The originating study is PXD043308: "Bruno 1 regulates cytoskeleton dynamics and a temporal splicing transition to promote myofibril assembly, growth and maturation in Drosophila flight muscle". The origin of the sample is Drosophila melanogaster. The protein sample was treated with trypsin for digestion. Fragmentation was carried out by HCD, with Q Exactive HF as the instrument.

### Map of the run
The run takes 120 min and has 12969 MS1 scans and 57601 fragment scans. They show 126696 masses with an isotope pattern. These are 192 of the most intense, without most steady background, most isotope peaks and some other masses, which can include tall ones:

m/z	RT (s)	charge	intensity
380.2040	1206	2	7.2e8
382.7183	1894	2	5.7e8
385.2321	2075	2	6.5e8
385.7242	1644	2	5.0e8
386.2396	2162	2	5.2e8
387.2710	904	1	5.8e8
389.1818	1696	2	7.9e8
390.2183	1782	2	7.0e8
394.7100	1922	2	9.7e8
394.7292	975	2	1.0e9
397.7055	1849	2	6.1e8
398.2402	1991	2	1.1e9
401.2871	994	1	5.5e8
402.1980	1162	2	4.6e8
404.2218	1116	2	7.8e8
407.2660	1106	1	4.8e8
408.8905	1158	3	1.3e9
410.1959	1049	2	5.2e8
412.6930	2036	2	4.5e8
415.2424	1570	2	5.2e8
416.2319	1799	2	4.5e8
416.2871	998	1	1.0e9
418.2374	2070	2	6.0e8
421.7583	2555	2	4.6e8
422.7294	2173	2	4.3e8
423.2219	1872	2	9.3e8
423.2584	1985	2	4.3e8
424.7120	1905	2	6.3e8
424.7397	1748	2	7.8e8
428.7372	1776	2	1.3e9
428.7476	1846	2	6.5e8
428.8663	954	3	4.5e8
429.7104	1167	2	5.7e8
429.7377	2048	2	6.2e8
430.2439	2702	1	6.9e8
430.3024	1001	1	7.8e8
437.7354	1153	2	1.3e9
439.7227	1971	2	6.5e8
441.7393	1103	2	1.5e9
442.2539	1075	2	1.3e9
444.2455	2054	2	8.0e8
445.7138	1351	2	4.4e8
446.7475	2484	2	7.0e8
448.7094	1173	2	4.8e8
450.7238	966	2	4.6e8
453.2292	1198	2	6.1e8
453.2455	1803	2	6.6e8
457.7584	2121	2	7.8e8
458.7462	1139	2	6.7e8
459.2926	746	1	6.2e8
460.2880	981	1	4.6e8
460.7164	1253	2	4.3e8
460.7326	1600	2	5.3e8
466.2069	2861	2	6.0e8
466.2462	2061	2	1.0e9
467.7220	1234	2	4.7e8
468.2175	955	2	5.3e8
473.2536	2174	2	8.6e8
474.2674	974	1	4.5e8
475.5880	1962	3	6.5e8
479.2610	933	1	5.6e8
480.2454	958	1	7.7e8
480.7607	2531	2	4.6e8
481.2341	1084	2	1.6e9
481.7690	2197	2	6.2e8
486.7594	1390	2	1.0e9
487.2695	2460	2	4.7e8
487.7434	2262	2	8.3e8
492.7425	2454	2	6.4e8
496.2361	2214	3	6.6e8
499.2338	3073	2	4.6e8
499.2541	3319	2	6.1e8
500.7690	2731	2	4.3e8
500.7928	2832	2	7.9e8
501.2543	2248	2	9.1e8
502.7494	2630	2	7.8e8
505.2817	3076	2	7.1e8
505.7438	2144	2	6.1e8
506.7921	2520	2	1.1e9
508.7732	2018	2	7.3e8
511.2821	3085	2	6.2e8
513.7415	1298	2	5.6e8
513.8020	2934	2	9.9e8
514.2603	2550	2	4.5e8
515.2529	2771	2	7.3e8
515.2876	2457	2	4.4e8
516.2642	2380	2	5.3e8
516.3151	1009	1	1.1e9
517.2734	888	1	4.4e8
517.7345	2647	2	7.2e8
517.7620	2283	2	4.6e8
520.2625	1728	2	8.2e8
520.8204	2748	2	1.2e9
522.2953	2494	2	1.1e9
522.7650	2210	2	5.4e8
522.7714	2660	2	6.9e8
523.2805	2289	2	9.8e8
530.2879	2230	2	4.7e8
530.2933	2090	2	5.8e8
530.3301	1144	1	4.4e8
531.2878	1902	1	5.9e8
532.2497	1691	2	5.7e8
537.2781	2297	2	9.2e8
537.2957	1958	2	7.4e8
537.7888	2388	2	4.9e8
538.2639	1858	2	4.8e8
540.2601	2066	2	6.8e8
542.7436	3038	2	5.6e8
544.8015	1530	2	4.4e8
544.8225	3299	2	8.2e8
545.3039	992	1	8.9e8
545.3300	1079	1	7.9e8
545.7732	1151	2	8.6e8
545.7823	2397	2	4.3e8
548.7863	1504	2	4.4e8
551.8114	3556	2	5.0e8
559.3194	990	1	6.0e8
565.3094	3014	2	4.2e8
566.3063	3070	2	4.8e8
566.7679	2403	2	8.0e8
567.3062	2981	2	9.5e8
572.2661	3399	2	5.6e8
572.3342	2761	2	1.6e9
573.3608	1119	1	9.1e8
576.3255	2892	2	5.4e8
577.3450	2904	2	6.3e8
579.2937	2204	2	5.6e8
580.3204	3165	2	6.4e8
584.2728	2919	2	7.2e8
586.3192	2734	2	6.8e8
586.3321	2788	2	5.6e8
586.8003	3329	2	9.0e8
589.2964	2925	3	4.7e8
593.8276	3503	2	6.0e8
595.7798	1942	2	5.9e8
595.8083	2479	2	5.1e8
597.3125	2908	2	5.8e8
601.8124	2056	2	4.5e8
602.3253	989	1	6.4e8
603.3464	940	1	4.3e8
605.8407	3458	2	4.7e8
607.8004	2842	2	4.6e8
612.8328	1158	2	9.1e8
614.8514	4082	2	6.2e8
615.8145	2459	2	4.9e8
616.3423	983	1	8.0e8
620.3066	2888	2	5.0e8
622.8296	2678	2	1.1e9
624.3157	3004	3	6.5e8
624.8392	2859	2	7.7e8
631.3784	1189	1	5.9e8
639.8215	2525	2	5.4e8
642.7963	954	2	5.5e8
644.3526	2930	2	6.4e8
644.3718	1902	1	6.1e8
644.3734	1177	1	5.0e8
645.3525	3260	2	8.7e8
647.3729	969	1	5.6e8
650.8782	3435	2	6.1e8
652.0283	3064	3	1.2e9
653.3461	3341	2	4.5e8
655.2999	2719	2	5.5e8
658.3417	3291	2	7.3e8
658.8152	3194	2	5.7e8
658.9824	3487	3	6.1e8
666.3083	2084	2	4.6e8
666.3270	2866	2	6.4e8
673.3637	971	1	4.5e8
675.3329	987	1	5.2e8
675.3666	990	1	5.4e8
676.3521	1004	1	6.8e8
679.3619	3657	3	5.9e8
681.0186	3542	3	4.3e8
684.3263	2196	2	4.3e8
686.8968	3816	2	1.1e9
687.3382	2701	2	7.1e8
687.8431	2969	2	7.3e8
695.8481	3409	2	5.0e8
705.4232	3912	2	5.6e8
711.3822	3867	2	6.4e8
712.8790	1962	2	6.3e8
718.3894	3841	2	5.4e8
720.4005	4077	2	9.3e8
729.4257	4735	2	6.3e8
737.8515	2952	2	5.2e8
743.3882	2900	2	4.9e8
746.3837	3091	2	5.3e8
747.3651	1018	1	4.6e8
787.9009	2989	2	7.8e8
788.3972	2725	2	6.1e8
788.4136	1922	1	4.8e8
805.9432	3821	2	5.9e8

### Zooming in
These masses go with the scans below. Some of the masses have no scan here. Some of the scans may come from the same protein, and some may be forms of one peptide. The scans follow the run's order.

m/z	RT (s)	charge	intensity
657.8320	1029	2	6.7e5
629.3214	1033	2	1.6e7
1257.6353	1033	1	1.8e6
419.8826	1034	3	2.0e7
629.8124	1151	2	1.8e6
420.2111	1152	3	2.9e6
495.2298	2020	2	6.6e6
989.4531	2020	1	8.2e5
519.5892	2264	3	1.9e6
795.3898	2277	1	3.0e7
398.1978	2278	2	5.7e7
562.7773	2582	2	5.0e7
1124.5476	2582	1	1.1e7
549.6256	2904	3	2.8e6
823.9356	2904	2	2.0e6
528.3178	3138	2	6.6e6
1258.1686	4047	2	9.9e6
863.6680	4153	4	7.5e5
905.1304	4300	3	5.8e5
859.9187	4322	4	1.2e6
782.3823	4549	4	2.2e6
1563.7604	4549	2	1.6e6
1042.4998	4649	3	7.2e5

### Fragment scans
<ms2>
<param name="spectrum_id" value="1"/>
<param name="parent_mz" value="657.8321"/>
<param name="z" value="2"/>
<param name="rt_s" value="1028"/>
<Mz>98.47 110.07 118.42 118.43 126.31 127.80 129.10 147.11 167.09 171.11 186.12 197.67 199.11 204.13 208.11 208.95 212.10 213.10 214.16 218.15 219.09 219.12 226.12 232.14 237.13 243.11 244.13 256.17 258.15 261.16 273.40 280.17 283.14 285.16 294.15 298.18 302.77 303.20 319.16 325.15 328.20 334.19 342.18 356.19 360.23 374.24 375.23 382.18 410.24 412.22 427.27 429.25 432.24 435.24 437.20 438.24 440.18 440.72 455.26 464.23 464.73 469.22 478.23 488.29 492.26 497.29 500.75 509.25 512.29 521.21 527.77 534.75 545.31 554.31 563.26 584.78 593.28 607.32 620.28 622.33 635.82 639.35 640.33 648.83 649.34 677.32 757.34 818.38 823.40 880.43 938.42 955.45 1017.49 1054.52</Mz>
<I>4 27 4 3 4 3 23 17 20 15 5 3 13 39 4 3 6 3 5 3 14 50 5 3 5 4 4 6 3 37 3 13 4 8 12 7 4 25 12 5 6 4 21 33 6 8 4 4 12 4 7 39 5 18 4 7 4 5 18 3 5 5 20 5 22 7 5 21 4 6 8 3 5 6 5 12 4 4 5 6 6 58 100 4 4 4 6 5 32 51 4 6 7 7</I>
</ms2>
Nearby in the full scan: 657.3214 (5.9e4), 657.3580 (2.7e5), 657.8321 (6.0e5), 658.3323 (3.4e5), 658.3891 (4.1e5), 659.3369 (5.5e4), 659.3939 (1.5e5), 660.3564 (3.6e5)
Best hit: TPVHPND[Carbamidomethyl]HVNK
Probability: 0.40
Runners-up: TPVHPNDH[Carbamidomethyl]VNK 0.30
Positional isomers that this scan does not fully resolve.
Protein: fumarate hydratase (Fum1, Q8SXM1), if the peptide is right
Fragment annotation (best match): 880.43 (y_7+) | 261.16 (y_2+) | 110.07 (Imm-H) | 129.10 (y_1-H2O+) | 509.25 (y_8++) | 478.23 (b_8++) | 435.24 (b_4+) | 147.11 (y_1+) | 171.11 (a_2+) | 280.17 (b_3-H2O+) | 199.11 (b_2+) | 584.78 (b_10++) | 527.77 (b_9++) | 497.29 (y_4+) | 298.18 (b_3+) | 1017.49 (y_8+) | 1054.52 (b_9+) | 955.45 (b_8+) | 521.21 (int. HPND[Carbamidomethyl]) | 360.23 (y_3+) | 818.38 (b_7+) | 440.72 (y_7++) | 620.28 (int. PND[Carbamidomethyl]HV) | 469.22 (b_8-H2O++) | 500.75 (y_8-NH3++) | 244.13 (y_2-NH3+) | 607.32 (y_10++) | 649.34 (p-H2O++ isotope) | 938.42 (b_8-NH3+) | 648.83 (p-H2O++)

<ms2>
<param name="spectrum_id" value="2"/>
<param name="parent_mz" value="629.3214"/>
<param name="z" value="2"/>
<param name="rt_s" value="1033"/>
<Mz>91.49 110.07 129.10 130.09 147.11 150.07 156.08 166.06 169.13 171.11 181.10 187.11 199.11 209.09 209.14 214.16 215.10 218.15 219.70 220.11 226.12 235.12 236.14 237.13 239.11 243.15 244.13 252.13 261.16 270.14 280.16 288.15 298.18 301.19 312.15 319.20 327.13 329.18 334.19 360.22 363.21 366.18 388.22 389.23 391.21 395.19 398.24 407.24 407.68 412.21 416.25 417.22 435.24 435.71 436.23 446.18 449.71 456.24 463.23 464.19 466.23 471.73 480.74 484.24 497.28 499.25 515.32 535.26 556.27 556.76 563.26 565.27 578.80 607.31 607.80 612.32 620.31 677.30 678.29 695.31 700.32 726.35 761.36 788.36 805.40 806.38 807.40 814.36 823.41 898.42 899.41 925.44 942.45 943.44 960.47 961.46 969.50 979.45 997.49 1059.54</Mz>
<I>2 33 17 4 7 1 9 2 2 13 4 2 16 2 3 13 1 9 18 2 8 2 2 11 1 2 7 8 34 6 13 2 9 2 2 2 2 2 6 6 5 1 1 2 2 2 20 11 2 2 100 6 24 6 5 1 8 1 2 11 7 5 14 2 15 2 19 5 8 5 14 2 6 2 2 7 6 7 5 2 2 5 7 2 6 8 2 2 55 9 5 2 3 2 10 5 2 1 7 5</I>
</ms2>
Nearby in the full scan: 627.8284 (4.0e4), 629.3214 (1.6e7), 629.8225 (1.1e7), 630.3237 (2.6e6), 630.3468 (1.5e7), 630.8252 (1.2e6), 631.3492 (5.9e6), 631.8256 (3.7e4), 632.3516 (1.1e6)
Best hit: TPVHPNDHVNK
Probability: 0.99
Runners-up: nothing close
Protein: fumarate hydratase (Fum1, Q8SXM1)
Fragment annotation: 823.41 (y_7+) | 261.16 (y_2+) | 110.07 (Imm-H) | 435.24 (b_4+) | 129.10 (y_1-H2O+) | 199.11 (b_2+) | 497.28 (y_4+) | 563.26 (int. PNDHV) | 480.74 (y_8++) | 280.16 (b_3-H2O+) | 171.11 (a_2+) | 464.19 (int. HPND) | 407.24 (a_4+) | 237.13 (int. VH) | 960.47 (y_8+) | 898.42 (b_8+) | 298.18 (b_3+) | 449.71 (b_8++) | 806.38 (y_7-NH3+) | 556.27 (b_10++) | 761.36 (b_7+) | 677.30 (int. PNDHVN) | 147.11 (y_1+) | 997.49 (b_9+) | 244.13 (y_2-NH3+) | 360.22 (y_3+) | 620.31 (p-H2O++) | 805.40 (y_7-H2O+) | 578.80 (y_10++) | 417.22 (b_4-H2O+) | 334.19 (int. PVH) | 1059.54 (y_9+) | 471.73 (y_8-H2O++) | 726.35 (y_6+) | 130.09 (y_1-NH3+) | 181.10 (b_2-H2O+) | 942.45 (y_8-H2O+) | 209.14 (int. VH-CO) | 243.15 (y_2-H2O+) | 943.44 (y_8-NH3+) | 412.21 (y_7++) | 499.25 (b_9++) | 235.12 (int. HP) | 327.13 (int. PND)

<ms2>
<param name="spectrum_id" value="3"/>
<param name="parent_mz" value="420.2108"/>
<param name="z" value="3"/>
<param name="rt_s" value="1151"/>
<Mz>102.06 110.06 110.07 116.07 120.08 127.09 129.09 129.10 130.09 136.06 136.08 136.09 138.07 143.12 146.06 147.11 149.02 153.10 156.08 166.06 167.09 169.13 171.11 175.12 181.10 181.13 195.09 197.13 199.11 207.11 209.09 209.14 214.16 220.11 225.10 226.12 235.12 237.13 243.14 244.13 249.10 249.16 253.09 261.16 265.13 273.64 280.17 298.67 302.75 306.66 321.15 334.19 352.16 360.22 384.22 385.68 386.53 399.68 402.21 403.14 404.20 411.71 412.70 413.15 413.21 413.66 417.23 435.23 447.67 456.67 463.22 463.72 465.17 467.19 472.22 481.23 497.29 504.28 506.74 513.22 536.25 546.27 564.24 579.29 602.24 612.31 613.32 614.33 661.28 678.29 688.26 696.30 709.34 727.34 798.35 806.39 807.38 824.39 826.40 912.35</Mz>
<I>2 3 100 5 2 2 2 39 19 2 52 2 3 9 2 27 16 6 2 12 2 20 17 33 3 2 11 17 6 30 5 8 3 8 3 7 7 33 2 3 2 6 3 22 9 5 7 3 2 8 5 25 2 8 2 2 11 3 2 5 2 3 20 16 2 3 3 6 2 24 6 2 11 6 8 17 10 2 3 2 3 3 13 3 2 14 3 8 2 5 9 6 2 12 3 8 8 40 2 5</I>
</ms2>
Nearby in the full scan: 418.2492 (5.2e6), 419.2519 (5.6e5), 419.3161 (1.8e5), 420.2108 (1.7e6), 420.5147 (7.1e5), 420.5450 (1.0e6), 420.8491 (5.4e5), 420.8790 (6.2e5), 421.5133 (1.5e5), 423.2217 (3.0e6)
Compared with scan 2, this peptide measures about 0.98 Da heavier. Recurring here: scan 2's b_2+, b_4+, y_1+, y_2+, y_3+ and y_4+. Moved by the same mass, divided by the ion's charge: that scan's y_6+ to 727.34, y_7+ to 824.39, y_7++ to 412.70, y_8++ to 481.23, y_10++ to 579.29.
Best hit: TPVHPN[Deamidated]DHVNK
Probability: 0.99
Runners-up: nothing close
Protein: fumarate hydratase (Fum1, Q8SXM1)
Fragment annotation: 110.07 (Imm-H) | 824.39 (y_7+) | 129.10 (y_1-H2O+) | 147.11 (y_1+) | 334.19 (int. PVH) | 261.16 (y_2+) | 412.70 (y_7++) | 130.09 (y_1-NH3+) | 481.23 (y_8++) | 171.11 (a_2+) | 612.31 (y_5+) | 564.24 (int. PN[Deamidated]DHV) | 727.34 (y_6+) | 386.53 (y_10+++) | 465.17 (int. HPN[Deamidated]D) | 497.29 (y_4+) | 472.22 (y_8-H2O++) | 306.66 (y_5++) | 806.39 (y_7-H2O+) | 360.22 (y_3+) | 280.17 (b_3-H2O+) | 435.23 (b_4+) | 199.11 (b_2+) | 467.19 (int. N[Deamidated]DHV) | 321.15 (y_8+++) | 678.29 (int. PN[Deamidated]DHVN) | 244.13 (y_2-NH3+) | 546.27 (int. PVHPN[Deamidated]) | 579.29 (y_10++) | 181.10 (b_2-H2O+) | 352.16 (int. DHV) | 243.14 (y_2-H2O+)

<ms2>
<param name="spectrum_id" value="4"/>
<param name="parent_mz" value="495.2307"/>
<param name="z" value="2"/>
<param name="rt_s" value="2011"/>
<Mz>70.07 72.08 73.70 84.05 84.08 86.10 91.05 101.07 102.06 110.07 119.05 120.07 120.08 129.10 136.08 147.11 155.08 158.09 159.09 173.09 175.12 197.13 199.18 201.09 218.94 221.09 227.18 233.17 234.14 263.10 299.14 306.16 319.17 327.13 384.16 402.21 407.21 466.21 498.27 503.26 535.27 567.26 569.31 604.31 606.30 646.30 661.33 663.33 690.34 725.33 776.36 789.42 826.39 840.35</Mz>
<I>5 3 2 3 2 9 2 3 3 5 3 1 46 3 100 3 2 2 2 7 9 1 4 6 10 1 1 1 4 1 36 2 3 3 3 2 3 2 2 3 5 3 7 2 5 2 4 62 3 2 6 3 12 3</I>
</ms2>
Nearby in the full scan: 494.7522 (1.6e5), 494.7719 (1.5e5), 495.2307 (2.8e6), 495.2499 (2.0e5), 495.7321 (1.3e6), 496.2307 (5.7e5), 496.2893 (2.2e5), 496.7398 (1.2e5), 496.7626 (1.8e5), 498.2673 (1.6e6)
Best hit: YYGAQTMR
Probability: 0.99
Runners-up: nothing close
Protein: fumarate hydratase (Fum1, Q8SXM1)
Fragment annotation: 136.08 (Imm-Y) | 663.33 (y_6+) | 299.14 (a_2+) | 826.39 (y_7+) | 175.12 (y_1+) | 606.30 (y_5+) | 535.27 (y_4+) | 327.13 (b_2+) | 384.16 (b_3+) | 101.07 (Imm-Q) | 407.21 (y_3+) | 84.05 (Imm-Q-NH3) | 646.30 (y_6-NH3+) | 158.09 (y_1-NH3+) | 306.16 (y_2+) | 221.09 (int. YG)

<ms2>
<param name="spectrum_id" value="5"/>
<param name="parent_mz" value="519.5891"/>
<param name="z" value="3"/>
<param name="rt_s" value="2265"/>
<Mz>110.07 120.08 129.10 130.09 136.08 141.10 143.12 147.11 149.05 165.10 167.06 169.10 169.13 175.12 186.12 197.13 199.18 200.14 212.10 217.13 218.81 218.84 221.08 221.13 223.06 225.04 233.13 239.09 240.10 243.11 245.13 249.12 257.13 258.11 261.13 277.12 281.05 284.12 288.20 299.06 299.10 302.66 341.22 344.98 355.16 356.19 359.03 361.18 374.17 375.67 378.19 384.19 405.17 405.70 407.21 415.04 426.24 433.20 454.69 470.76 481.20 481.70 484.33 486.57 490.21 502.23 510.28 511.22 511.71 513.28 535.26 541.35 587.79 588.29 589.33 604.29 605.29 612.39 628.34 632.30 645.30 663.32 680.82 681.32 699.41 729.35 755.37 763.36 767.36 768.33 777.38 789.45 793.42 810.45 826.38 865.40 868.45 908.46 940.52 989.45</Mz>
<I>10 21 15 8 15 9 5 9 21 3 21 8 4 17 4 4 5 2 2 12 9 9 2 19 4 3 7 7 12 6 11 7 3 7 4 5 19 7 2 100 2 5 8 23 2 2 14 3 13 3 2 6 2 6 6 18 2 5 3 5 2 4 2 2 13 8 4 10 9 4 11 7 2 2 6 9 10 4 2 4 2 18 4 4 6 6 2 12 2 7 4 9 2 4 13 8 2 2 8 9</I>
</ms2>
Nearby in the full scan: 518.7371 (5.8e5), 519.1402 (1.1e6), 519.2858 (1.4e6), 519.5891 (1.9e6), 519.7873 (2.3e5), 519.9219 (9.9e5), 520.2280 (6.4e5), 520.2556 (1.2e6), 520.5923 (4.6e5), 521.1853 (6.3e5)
Best hit: VPADK[Carbamidomethyl]YYGAQTMR
Probability: 0.40
Runners-up: nothing close
Protein: fumarate hydratase (Fum1, Q8SXM1), if the peptide is right
Fragment annotation: 663.32 (y_6+) | 175.12 (y_1+) | 136.08 (Imm-Y) | 826.38 (y_7+) | 535.26 (y_4+) | 989.45 (y_8+) | 407.21 (y_3+) | 729.35 (y_12++) | 681.32 (y_11++ isotope) | 197.13 (b_2+) | 169.13 (a_2+) | 680.82 (y_11++) | 645.30 (y_10++) | 588.29 (y_5-H2O+) | 587.79 (y_9++) | 486.57 (y_12+++)

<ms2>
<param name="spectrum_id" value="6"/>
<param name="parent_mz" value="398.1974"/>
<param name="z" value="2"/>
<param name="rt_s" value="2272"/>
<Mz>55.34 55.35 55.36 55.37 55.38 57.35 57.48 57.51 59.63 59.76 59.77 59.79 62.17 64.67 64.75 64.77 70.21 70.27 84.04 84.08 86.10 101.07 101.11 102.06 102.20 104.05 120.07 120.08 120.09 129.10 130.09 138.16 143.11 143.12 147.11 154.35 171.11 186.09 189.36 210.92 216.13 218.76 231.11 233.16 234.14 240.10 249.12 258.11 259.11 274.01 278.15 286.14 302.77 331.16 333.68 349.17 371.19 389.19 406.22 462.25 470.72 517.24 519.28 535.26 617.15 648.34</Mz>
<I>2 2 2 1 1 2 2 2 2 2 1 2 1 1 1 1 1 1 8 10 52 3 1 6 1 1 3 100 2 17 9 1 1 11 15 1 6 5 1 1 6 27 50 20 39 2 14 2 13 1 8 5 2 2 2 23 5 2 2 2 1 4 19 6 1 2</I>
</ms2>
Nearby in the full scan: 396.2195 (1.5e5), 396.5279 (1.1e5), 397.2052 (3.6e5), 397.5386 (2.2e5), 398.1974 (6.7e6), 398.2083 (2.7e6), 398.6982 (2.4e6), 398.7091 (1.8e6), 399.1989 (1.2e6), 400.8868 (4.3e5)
Best hit: EFGLDSK
Probability: 0.99
Runners-up: nothing close
Protein: fumarate hydratase (Fum1, Q8SXM1)
Fragment annotation: 120.08 (Imm-F) | 86.10 (Imm-L/I) | 234.14 (y_2+) | 349.17 (y_3+) | 519.28 (y_5+) | 129.10 (y_1-H2O+) | 147.11 (y_1+) | 249.12 (a_2+) | 259.11 (b_2-H2O+) | 143.12 (int. GL-CO) | 84.08 (Imm-K-NH3) | 130.09 (y_1-NH3+) | 84.04 (Imm-E-H2O) | 102.06 (a_1+) | 171.11 (int. GL) | 216.13 (y_2-H2O+) | 286.14 (int. GLD) | 331.16 (y_3-H2O+) | 462.25 (y_4+) | 389.19 (p-H2O++) | 333.68 (y_6++) | 648.34 (y_6-H2O+) | 101.11 (Imm-K)

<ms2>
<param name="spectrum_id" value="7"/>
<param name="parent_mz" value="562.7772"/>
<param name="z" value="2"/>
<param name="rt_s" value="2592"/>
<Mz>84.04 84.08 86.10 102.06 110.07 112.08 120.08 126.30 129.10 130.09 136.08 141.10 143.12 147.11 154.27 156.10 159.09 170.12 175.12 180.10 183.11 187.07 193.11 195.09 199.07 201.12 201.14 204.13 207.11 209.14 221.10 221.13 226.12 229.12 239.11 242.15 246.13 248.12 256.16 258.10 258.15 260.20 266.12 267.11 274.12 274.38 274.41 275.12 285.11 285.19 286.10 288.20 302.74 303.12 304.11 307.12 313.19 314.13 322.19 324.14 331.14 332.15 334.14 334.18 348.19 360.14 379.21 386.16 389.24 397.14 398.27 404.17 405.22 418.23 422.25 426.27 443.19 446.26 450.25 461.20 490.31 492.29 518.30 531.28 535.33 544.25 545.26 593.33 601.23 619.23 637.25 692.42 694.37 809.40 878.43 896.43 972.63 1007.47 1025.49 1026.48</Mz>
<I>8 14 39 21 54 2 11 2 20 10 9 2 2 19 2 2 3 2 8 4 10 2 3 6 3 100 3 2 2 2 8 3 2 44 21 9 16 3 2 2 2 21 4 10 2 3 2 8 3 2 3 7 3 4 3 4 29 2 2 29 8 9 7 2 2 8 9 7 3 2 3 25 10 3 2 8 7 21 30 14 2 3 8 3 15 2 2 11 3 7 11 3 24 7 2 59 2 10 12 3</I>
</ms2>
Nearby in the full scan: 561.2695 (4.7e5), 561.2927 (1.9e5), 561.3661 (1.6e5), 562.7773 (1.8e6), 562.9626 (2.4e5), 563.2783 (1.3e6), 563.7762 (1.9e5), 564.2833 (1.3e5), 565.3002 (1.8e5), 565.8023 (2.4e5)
Best hit: VESDTFGELK
Probability: 0.99
Runners-up: nothing close
Protein: fumarate hydratase (Fum1, Q8SXM1)
Fragment annotation: 201.12 (a_2+) | 896.43 (y_8+) | 229.12 (b_2+) | 86.10 (Imm-L/I) | 694.37 (y_6+) | 102.06 (Imm-E) | 260.20 (y_2+) | 446.26 (y_4+) | 129.10 (y_1-H2O+) | 147.11 (y_1+) | 84.08 (Imm-K-NH3) | 593.33 (y_5+) | 120.08 (Imm-F) | 130.09 (y_1-NH3+) | 1007.47 (y_9-H2O+) | 84.04 (Imm-E-H2O) | 809.40 (y_7+) | 334.14 (int. FGE) | 304.11 (int. SDT) | 286.10 (int. SDT-H2O) | 389.24 (y_3+) | 878.43 (y_8-H2O+)

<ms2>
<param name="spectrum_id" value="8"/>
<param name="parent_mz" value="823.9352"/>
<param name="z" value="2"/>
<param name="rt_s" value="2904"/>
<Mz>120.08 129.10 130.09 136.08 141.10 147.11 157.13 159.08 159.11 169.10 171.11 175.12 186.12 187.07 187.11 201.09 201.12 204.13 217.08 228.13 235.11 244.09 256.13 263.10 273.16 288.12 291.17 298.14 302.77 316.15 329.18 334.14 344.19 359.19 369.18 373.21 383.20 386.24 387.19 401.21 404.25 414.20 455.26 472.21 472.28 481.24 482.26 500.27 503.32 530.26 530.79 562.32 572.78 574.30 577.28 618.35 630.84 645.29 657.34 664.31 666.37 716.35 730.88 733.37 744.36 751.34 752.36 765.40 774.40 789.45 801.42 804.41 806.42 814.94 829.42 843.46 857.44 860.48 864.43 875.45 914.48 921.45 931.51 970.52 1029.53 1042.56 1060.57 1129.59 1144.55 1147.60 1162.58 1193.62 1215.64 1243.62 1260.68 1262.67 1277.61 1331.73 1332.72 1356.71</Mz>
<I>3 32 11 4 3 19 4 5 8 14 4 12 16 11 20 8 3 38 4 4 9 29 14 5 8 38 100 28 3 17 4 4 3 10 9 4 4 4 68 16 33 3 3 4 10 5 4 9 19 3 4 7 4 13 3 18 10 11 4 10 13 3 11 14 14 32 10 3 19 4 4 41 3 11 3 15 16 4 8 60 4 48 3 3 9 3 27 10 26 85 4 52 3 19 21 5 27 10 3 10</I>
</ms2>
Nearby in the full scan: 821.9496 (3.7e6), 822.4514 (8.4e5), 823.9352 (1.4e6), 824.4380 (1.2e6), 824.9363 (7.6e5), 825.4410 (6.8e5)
Best hit: VSEAISK[Carbamidomethyl]AADDVISGK
Probability: 0.90
Runners-up: nothing close
Protein: fumarate hydratase (Fum1, Q8SXM1)
Fragment annotation: 291.17 (y_3+) | 1147.60 (y_11+) | 387.19 (b_4+) | 875.45 (y_9+) | 804.41 (y_8+) | 204.13 (y_2+) | 288.12 (int. SEA) | 404.25 (y_4+) | 129.10 (y_1-H2O+) | 298.14 (b_3-H2O+) | 1060.57 (y_10+) | 1144.55 (b_11+) | 1260.68 (y_12+) | 187.11 (b_2+) | 147.11 (y_1+) | 1243.62 (b_12+) | 503.32 (y_5+) | 774.40 (y_15++) | 618.35 (y_6+) | 316.15 (b_3+) | 857.44 (y_9-H2O+) | 186.12 (y_2-H2O+) | 401.21 (int. SEAI) | 843.46 (b_8+) | 733.37 (y_7+) | 169.10 (b_2-H2O+) | 574.30 (y_11++) | 666.37 (y_13++) | 814.94 (p-H2O++) | 730.88 (y_14++) | 130.09 (y_1-NH3+) | 187.07 (int. AD) | 472.28 (a_5+) | 1356.71 (b_13+) | 359.19 (a_4+) | 1129.59 (y_11-H2O+) | 1331.73 (y_13+) | 630.84 (y_12++) | 500.27 (b_5+) | 369.18 (b_4-H2O+) | 1029.53 (b_10+) | 273.16 (y_3-H2O+) | 201.09 (int. EA) | 159.11 (a_2+) | 159.08 (int. AD-CO) | 530.79 (y_10++) | 386.24 (y_4-H2O+) | 572.78 (b_11++) | 482.26 (b_5-H2O+) | 217.08 (int. SE) | 201.12 (int. IS) | 344.19 (int. SK[Carbamidomethyl]A) | 1042.56 (y_10-H2O+) | 765.40 (y_15-H2O++) | 716.35 (y_7-NH3+)

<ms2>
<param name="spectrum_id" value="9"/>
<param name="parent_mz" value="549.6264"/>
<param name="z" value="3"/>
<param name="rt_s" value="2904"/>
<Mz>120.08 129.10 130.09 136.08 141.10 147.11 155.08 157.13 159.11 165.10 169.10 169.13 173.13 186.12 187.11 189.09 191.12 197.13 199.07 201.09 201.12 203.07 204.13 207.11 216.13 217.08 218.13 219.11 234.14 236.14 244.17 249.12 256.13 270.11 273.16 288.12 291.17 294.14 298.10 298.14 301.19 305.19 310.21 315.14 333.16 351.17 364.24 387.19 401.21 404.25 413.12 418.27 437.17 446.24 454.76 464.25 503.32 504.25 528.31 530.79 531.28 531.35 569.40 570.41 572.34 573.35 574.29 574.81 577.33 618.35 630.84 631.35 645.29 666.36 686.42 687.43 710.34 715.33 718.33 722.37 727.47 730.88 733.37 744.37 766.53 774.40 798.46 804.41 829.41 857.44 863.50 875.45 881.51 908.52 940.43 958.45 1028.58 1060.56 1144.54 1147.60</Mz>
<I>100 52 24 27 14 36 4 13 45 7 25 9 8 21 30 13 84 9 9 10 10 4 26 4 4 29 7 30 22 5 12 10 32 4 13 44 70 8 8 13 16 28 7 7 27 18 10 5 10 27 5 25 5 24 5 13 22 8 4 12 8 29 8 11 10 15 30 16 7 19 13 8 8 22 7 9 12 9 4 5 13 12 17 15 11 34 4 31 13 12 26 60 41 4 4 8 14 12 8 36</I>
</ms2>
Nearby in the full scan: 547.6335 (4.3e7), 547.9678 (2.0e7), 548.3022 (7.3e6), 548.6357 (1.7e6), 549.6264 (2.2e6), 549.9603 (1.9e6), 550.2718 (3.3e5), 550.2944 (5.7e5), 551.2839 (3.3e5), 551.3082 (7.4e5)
The same neutral mass as scan 8, at another charge and at about the same time. Recurring here: that scan's y_9+, y_10+, y_10++, y_11+, y_12++, y_13++, y_14++ and y_15++.
Best hit: VSEAISK[Carbamidomethyl]AADDVISGK
Probability: 0.90
Runners-up: nothing close
Protein: fumarate hydratase (Fum1, Q8SXM1)
Fragment annotation: 291.17 (y_3+) | 875.45 (y_9+) | 129.10 (y_1-H2O+) | 159.11 (a_2+) | 288.12 (int. SEA) | 147.11 (y_1+) | 1147.60 (y_11+) | 774.40 (y_15++) | 804.41 (y_8+) | 187.11 (b_2+) | 404.25 (y_4+) | 204.13 (y_2+) | 169.10 (b_2-H2O+) | 130.09 (y_1-NH3+) | 666.36 (y_13++) | 503.32 (y_5+) | 186.12 (y_2-H2O+) | 618.35 (y_6+) | 733.37 (y_7+) | 273.16 (y_3-H2O+) | 630.84 (y_12++) | 298.14 (b_3-H2O+) | 730.88 (y_14++) | 857.44 (y_9-H2O+) | 530.79 (y_10++) | 1060.56 (y_10+) | 722.37 (b_14++) | 387.19 (b_4+) | 270.11 (int. SEA-H2O)

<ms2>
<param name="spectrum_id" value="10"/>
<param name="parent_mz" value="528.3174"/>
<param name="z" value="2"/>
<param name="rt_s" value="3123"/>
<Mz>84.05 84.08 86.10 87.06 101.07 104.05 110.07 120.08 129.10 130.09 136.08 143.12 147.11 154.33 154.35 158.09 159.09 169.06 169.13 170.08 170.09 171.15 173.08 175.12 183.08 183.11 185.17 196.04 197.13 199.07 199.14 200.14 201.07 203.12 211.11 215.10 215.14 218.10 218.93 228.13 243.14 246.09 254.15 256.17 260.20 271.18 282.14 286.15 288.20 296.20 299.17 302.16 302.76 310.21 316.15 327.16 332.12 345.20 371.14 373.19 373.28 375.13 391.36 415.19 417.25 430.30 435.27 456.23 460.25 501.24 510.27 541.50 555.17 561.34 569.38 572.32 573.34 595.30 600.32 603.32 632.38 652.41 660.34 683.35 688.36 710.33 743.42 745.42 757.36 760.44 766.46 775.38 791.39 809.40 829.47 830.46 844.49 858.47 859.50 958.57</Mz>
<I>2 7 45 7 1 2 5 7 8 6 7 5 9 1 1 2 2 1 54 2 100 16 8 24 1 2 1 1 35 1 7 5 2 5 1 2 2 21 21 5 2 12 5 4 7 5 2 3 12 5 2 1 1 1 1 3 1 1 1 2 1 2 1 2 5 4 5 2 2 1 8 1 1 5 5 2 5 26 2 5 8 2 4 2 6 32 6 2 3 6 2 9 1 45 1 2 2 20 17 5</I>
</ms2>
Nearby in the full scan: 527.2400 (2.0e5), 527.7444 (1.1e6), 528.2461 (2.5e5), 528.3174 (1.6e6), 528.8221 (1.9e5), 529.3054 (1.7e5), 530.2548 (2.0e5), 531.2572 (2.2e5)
Best hit: PVVQAMGILK
Probability: 0.99
Runners-up: nothing close
Protein: fumarate hydratase (Fum1, Q8SXM1)
Fragment annotation: 169.13 (a_2+) | 86.10 (Imm-L/I) | 197.13 (b_2+) | 859.50 (y_8+) | 147.11 (y_1+) | 632.38 (y_6+) | 129.10 (y_1-H2O+) | 84.08 (Imm-K-NH3) | 260.20 (y_2+) | 743.42 (y_7-NH3+) | 130.09 (y_1-NH3+) | 760.44 (y_7+) | 958.57 (y_9+) | 561.34 (y_5+) | 296.20 (b_3+) | 430.30 (y_4+) | 104.05 (Imm-M) | 84.05 (Imm-Q-NH3) | 683.35 (b_7+) | 373.19 (int. AMGI) | 373.28 (y_3+) | 101.07 (Imm-Q)

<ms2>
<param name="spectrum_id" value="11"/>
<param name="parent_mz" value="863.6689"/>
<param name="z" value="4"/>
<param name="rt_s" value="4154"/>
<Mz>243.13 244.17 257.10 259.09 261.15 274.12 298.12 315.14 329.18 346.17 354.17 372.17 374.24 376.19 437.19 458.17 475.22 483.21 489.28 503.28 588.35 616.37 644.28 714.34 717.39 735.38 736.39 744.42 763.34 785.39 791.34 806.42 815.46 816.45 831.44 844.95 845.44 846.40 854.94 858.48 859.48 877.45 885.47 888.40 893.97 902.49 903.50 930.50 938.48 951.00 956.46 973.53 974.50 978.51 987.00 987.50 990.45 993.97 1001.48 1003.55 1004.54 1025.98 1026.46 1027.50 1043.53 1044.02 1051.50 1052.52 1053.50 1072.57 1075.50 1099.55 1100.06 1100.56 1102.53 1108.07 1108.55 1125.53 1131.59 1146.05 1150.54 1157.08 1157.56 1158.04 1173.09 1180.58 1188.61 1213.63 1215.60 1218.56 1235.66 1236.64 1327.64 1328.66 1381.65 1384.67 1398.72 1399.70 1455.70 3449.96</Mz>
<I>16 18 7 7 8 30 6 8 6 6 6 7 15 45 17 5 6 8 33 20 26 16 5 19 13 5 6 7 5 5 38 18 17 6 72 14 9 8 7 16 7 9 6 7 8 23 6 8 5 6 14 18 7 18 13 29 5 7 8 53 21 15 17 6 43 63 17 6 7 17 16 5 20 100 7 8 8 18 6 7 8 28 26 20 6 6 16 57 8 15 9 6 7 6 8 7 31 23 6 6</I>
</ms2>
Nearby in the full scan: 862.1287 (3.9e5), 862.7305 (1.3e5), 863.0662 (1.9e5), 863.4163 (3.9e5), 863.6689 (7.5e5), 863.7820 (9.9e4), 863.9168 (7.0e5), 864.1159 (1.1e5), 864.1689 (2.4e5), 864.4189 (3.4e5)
Best hit: LYDDHFPLVIWQTGSGTQSNM[Oxidation]NVNEVISNR with an M+1 precursor
Probability: 0.85
Runners-up: nothing close
Protein: fumarate hydratase (Fum1, Q8SXM1)
Fragment annotation: 1100.56 (b_9+) | 831.44 (y_7+) | 1213.63 (b_10+) | 376.19 (y_3+) | 791.34 (b_6+) | 489.28 (y_4+) | 588.35 (y_5+) | 1399.70 (b_11+) | 1026.46 (y_19++) | 717.39 (y_6+) | 930.50 (y_8+) | 1001.48 (b_8+) | 888.40 (b_7+) | 1328.66 (y_12-CH4SO+) | 1027.50 (y_9-NH3+) | 763.34 (a_6+) | 644.28 (b_5+)

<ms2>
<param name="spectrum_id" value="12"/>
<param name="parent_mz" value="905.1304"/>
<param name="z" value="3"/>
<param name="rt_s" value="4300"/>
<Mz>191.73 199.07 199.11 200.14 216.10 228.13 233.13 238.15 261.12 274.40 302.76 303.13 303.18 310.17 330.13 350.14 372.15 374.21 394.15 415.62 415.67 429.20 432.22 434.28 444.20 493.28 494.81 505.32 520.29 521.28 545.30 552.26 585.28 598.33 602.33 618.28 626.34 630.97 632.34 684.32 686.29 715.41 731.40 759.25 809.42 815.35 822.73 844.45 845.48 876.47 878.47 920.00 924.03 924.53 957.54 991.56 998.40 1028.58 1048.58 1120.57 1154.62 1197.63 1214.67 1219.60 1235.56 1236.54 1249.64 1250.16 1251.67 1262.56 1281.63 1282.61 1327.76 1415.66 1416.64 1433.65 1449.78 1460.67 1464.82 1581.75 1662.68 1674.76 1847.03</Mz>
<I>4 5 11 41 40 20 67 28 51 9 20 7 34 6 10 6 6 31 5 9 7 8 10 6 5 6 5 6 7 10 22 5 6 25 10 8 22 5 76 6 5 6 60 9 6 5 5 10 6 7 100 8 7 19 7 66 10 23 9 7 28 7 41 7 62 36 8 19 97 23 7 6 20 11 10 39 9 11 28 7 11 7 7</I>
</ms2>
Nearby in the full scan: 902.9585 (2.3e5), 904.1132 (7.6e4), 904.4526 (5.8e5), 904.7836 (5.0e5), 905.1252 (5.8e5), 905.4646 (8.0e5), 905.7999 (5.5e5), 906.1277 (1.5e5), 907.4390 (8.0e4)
Best hit: SQSSNDTFPTAIHISVALELNNNLK
Probability: 0.90
Runners-up: nothing close
Protein: fumarate hydratase (Fum1, Q8SXM1)
Fragment annotation: 1214.67 (y_11+) | 216.10 (b_2+) | 1464.82 (y_13+) | 1028.58 (y_9+) | 1327.76 (y_12+) | 602.33 (y_5+) | 844.45 (y_7+) | 1249.64 (y_23++) | 1847.03 (y_17+) | 303.13 (b_3+) | 924.03 (y_17++) | 1197.63 (y_11-NH3+) | 957.54 (y_8+) | 372.15 (b_4-H2O+) | 715.41 (y_6+) | 199.07 (b_2-NH3+)

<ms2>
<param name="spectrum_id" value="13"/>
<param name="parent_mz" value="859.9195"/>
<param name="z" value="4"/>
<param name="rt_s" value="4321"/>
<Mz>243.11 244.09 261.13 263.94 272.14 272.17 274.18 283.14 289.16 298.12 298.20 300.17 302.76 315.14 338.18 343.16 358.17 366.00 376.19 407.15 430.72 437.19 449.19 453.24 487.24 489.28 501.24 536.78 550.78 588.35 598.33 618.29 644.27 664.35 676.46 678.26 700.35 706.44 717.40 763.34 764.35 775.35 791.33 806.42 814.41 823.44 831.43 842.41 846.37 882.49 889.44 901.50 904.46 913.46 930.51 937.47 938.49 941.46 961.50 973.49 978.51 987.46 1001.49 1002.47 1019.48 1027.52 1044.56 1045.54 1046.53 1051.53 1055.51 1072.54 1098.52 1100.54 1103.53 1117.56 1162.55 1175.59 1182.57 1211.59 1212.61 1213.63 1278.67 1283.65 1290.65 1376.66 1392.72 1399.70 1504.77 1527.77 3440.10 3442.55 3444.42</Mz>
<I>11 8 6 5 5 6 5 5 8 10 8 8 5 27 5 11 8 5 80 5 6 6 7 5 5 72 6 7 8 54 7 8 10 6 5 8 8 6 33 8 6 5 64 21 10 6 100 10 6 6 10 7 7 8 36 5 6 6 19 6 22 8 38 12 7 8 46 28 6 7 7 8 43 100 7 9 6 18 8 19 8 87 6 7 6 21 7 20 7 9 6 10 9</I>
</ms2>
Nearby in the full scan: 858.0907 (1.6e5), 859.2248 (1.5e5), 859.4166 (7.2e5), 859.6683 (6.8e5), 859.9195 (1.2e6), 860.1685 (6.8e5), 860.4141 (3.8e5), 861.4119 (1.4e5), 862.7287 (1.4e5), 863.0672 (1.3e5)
Best hit: LYDDHFPLVIWQTGSGTQSNMNVNEVISNR with an M+2 precursor
Probability: 0.98
Runners-up: nothing close
Protein: fumarate hydratase (Fum1, Q8SXM1)
Fragment annotation: 831.43 (y_7+) | 1100.54 (b_9+) | 1213.63 (b_10+) | 376.19 (y_3+) | 489.28 (y_4+) | 791.33 (b_6+) | 588.35 (y_5+) | 1044.56 (y_9+) | 1001.49 (b_8+) | 930.51 (y_8+) | 717.40 (y_6+) | 315.14 (int. WQ) | 1376.66 (y_12+) | 1399.70 (b_11+) | 1175.59 (y_10+) | 343.16 (int. VNE) | 644.27 (b_5+) | 814.41 (y_7-NH3+) | 1527.77 (b_12+) | 1072.54 (a_9+) | 913.46 (y_8-NH3+) | 763.34 (a_6+) | 700.35 (b_11++) | 550.78 (b_9++) | 1027.52 (y_9-NH3+) | 244.09 (int. NE) | 289.16 (y_2+) | 501.24 (b_8++) | 272.14 (y_2-NH3+)

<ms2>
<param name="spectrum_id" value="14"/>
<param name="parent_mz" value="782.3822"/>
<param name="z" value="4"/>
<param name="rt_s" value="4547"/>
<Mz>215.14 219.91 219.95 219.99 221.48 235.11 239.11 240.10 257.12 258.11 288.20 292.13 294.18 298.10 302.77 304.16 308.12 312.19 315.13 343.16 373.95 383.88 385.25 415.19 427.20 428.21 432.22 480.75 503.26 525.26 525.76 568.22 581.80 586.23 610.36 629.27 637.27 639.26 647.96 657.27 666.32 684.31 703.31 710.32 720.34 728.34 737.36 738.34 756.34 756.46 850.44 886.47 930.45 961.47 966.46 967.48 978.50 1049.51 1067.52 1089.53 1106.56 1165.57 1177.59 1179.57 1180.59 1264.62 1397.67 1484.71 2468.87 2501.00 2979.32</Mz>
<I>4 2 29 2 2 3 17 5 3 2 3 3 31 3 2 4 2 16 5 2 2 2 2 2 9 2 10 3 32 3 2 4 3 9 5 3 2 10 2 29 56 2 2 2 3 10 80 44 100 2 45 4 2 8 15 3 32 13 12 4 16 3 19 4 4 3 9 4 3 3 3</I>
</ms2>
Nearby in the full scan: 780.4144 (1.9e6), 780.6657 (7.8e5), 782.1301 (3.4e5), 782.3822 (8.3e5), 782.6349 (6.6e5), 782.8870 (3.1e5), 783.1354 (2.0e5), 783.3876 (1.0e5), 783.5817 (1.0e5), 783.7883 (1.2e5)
Best hit: THTMDAVPLTLGQEFSGYAQQLAYAQER with an M+1 precursor
Probability: 0.98
Runners-up: nothing close
Protein: fumarate hydratase (Fum1, Q8SXM1)
Fragment annotation: 756.34 (b_7+) | 737.36 (y_6+) | 666.32 (y_5+) | 850.44 (y_7+) | 503.26 (y_4+) | 978.50 (y_8+) | 294.18 (int. PLT-H2O) | 657.27 (b_6+) | 1177.59 (y_10+) | 239.11 (b_2+) | 312.19 (int. PLT) | 1106.56 (y_9+) | 1049.51 (b_10-H2O+) | 1067.52 (b_10+) | 432.22 (y_3+) | 728.34 (a_7+) | 639.26 (b_6-H2O+) | 586.23 (b_5+) | 427.20 (b_8++) | 1397.67 (y_12+) | 961.47 (y_8-NH3+) | 240.10 (int. QE-H2O) | 610.36 (int. PLTLGQ) | 315.13 (int. GQE) | 215.14 (int. LT) | 568.22 (b_5-H2O+) | 304.16 (y_2+) | 1089.53 (y_9-NH3+) | 1484.71 (y_13+) | 235.11 (int. FS) | 525.26 (b_10-H2O++) | 581.80 (b_11-H2O++) | 257.12 (int. QQ) | 480.75 (y_8-H2O++) | 292.13 (int. FSG) | 629.27 (a_6+) | 415.19 (y_3-NH3+) | 258.11 (int. QE)

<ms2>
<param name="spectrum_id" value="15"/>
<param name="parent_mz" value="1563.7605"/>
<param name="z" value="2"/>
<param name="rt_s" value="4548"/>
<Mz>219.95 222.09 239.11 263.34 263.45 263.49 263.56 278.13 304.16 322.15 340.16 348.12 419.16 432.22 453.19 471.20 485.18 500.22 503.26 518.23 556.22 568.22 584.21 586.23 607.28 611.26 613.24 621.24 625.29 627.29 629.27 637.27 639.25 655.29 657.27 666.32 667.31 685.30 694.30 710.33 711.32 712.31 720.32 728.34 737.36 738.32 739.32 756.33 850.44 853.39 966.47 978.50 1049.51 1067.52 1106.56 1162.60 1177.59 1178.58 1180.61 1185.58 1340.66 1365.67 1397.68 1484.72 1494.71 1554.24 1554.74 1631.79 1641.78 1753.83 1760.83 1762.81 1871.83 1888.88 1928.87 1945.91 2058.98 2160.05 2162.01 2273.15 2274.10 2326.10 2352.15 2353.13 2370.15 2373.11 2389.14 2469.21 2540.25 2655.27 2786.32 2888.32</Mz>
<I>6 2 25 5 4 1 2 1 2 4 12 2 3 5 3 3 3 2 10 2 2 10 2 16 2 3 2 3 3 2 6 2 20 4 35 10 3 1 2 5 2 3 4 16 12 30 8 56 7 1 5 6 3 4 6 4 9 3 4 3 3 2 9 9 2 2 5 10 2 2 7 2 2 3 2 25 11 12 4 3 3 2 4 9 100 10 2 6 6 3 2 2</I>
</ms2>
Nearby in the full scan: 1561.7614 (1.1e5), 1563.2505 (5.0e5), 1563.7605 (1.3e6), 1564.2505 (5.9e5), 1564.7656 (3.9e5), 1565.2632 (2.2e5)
Best hit: THTMDAVPLTLGQEFSGYAQQLAYAQER with an M+1 precursor
Probability: 0.99
Runners-up: nothing close
Protein: fumarate hydratase (Fum1, Q8SXM1)
Fragment annotation: 2370.15 (y_21+) | 756.33 (b_7+) | 657.27 (b_6+) | 738.32 (b_7-H2O+) | 1945.91 (y_17+) | 239.11 (b_2+) | 639.25 (b_6-H2O+) | 728.34 (a_7+) | 586.23 (b_5+) | 340.16 (b_3+) | 2160.05 (y_19+) | 737.36 (y_6+) | 2058.98 (y_18+) | 666.32 (y_5+) | 503.26 (y_4+) | 568.22 (b_5-H2O+) | 1631.79 (y_14+) | 2353.13 (y_21-NH3+) | 1177.59 (y_10+) | 1484.72 (y_13+) | 1397.68 (y_12+) | 850.44 (y_7+) | 1760.83 (y_15+) | 1106.56 (y_9+) | 2540.25 (y_23+) | 2469.21 (y_22+) | 629.27 (a_6+) | 978.50 (y_8+) | 432.22 (y_3+) | 1554.74 (p-NH3++) | 966.47 (b_9+) | 1180.61 (b_11+) | 2352.15 (y_21-H2O+) | 322.15 (b_3-H2O+) | 1162.60 (b_11-H2O+) | 1067.52 (b_10+) | 453.19 (b_4-H2O+) | 1888.88 (y_16+) | 2655.27 (y_24+) | 2273.15 (y_20+) | 1340.66 (y_11+) | 471.20 (b_4+) | 419.16 (int. TMDA) | 485.18 (int. HTMD) | 1185.58 (y_21++) | 1049.51 (b_10-H2O+) | 1365.67 (b_13+) | 1494.71 (b_14+) | 348.12 (int. TMD) | 304.16 (y_2+) | 2786.32 (y_25+) | 1928.87 (y_17-NH3+) | 1641.78 (b_15+) | 1554.24 (p-H2O++) | 2389.14 (b_22+) | 1871.83 (y_16-NH3+) | 853.39 (b_8+)

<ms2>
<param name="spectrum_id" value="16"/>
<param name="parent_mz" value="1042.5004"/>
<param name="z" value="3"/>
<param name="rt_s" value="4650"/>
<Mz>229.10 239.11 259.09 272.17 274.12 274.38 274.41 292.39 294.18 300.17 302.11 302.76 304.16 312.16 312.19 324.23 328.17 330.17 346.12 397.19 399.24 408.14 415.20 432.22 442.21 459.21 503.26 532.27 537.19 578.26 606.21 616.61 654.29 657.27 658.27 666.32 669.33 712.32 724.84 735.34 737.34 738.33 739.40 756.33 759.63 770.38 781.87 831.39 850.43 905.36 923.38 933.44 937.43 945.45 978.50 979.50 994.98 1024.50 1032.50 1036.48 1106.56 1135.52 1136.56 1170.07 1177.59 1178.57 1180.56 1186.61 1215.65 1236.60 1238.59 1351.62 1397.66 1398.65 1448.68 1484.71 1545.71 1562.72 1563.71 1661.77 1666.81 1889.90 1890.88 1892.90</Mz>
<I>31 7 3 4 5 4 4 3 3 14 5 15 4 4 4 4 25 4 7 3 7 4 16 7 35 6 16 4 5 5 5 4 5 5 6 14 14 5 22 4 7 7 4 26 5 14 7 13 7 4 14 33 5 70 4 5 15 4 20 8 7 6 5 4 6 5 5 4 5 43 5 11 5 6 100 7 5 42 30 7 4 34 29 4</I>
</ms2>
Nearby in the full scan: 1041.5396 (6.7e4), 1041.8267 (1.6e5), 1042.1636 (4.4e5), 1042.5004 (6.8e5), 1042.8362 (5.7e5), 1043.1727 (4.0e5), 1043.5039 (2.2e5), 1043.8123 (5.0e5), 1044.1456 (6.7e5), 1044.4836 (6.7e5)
Best hit: THTMDAVPLTLGQEFSGYAQQLAYAQER
Probability: 0.90
Runners-up: nothing close
Protein: fumarate hydratase (Fum1, Q8SXM1)
Fragment annotation: 756.33 (b_7+) | 503.26 (y_4+) | 415.20 (y_3-NH3+) | 666.32 (y_5+) | 1036.48 (p-H2O+++) | 432.22 (y_3+) | 1484.71 (y_13+) | 239.11 (b_2+) | 738.33 (b_7-H2O+) | 850.43 (y_7+) | 1106.56 (y_9+) | 1177.59 (y_10+) | 1397.66 (y_12+) | 657.27 (b_6+) | 304.16 (y_2+) | 978.50 (y_8+)

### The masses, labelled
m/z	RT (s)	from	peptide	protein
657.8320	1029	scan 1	TPVHPND[Carbamidomethyl]HVNK (only a guess)	Fum1, if the peptide is right
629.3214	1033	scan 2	TPVHPNDHVNK	Fum1
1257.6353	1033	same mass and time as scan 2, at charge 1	TPVHPNDHVNK	Fum1
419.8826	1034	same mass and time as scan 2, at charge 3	TPVHPNDHVNK	Fum1
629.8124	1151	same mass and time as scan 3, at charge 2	TPVHPN[Deamidated]DHVNK	Fum1
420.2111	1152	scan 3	TPVHPN[Deamidated]DHVNK	Fum1
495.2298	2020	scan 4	YYGAQTMR	Fum1
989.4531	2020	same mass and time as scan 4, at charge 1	YYGAQTMR	Fum1
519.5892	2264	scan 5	VPADK[Carbamidomethyl]YYGAQTMR (only a guess)	Fum1, if the peptide is right
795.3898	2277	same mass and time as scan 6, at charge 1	EFGLDSK	Fum1
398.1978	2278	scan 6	EFGLDSK	Fum1
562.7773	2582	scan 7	VESDTFGELK	Fum1
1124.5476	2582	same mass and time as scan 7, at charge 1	VESDTFGELK	Fum1
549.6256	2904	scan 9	VSEAISK[Carbamidomethyl]AADDVISGK	Fum1
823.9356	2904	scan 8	VSEAISK[Carbamidomethyl]AADDVISGK	Fum1
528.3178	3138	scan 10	PVVQAMGILK	Fum1
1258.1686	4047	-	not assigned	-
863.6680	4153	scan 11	LYDDHFPLVIWQTGSGTQSNM[Oxidation]NVNEVISNR with an M+1 precursor	Fum1
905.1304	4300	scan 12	SQSSNDTFPTAIHISVALELNNNLK	Fum1
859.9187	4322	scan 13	LYDDHFPLVIWQTGSGTQSNMNVNEVISNR with an M+2 precursor	Fum1
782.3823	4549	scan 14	THTMDAVPLTLGQEFSGYAQQLAYAQER with an M+1 precursor	Fum1
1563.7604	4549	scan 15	THTMDAVPLTLGQEFSGYAQQLAYAQER with an M+1 precursor	Fum1
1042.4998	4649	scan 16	THTMDAVPLTLGQEFSGYAQQLAYAQER	Fum1

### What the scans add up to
- Scans 2, 3, 4, 6, 7, 8, 9, 10, 11, 12, 13, 14, 15 and 16: 9 peptides of fumarate hydratase (Fum1, Q8SXM1). These scans cover residues 36-45, 51-58, 75-84, 93-145, 158-193 and 219-246 of its 495 residues. Scans 1 and 5 may belong here too.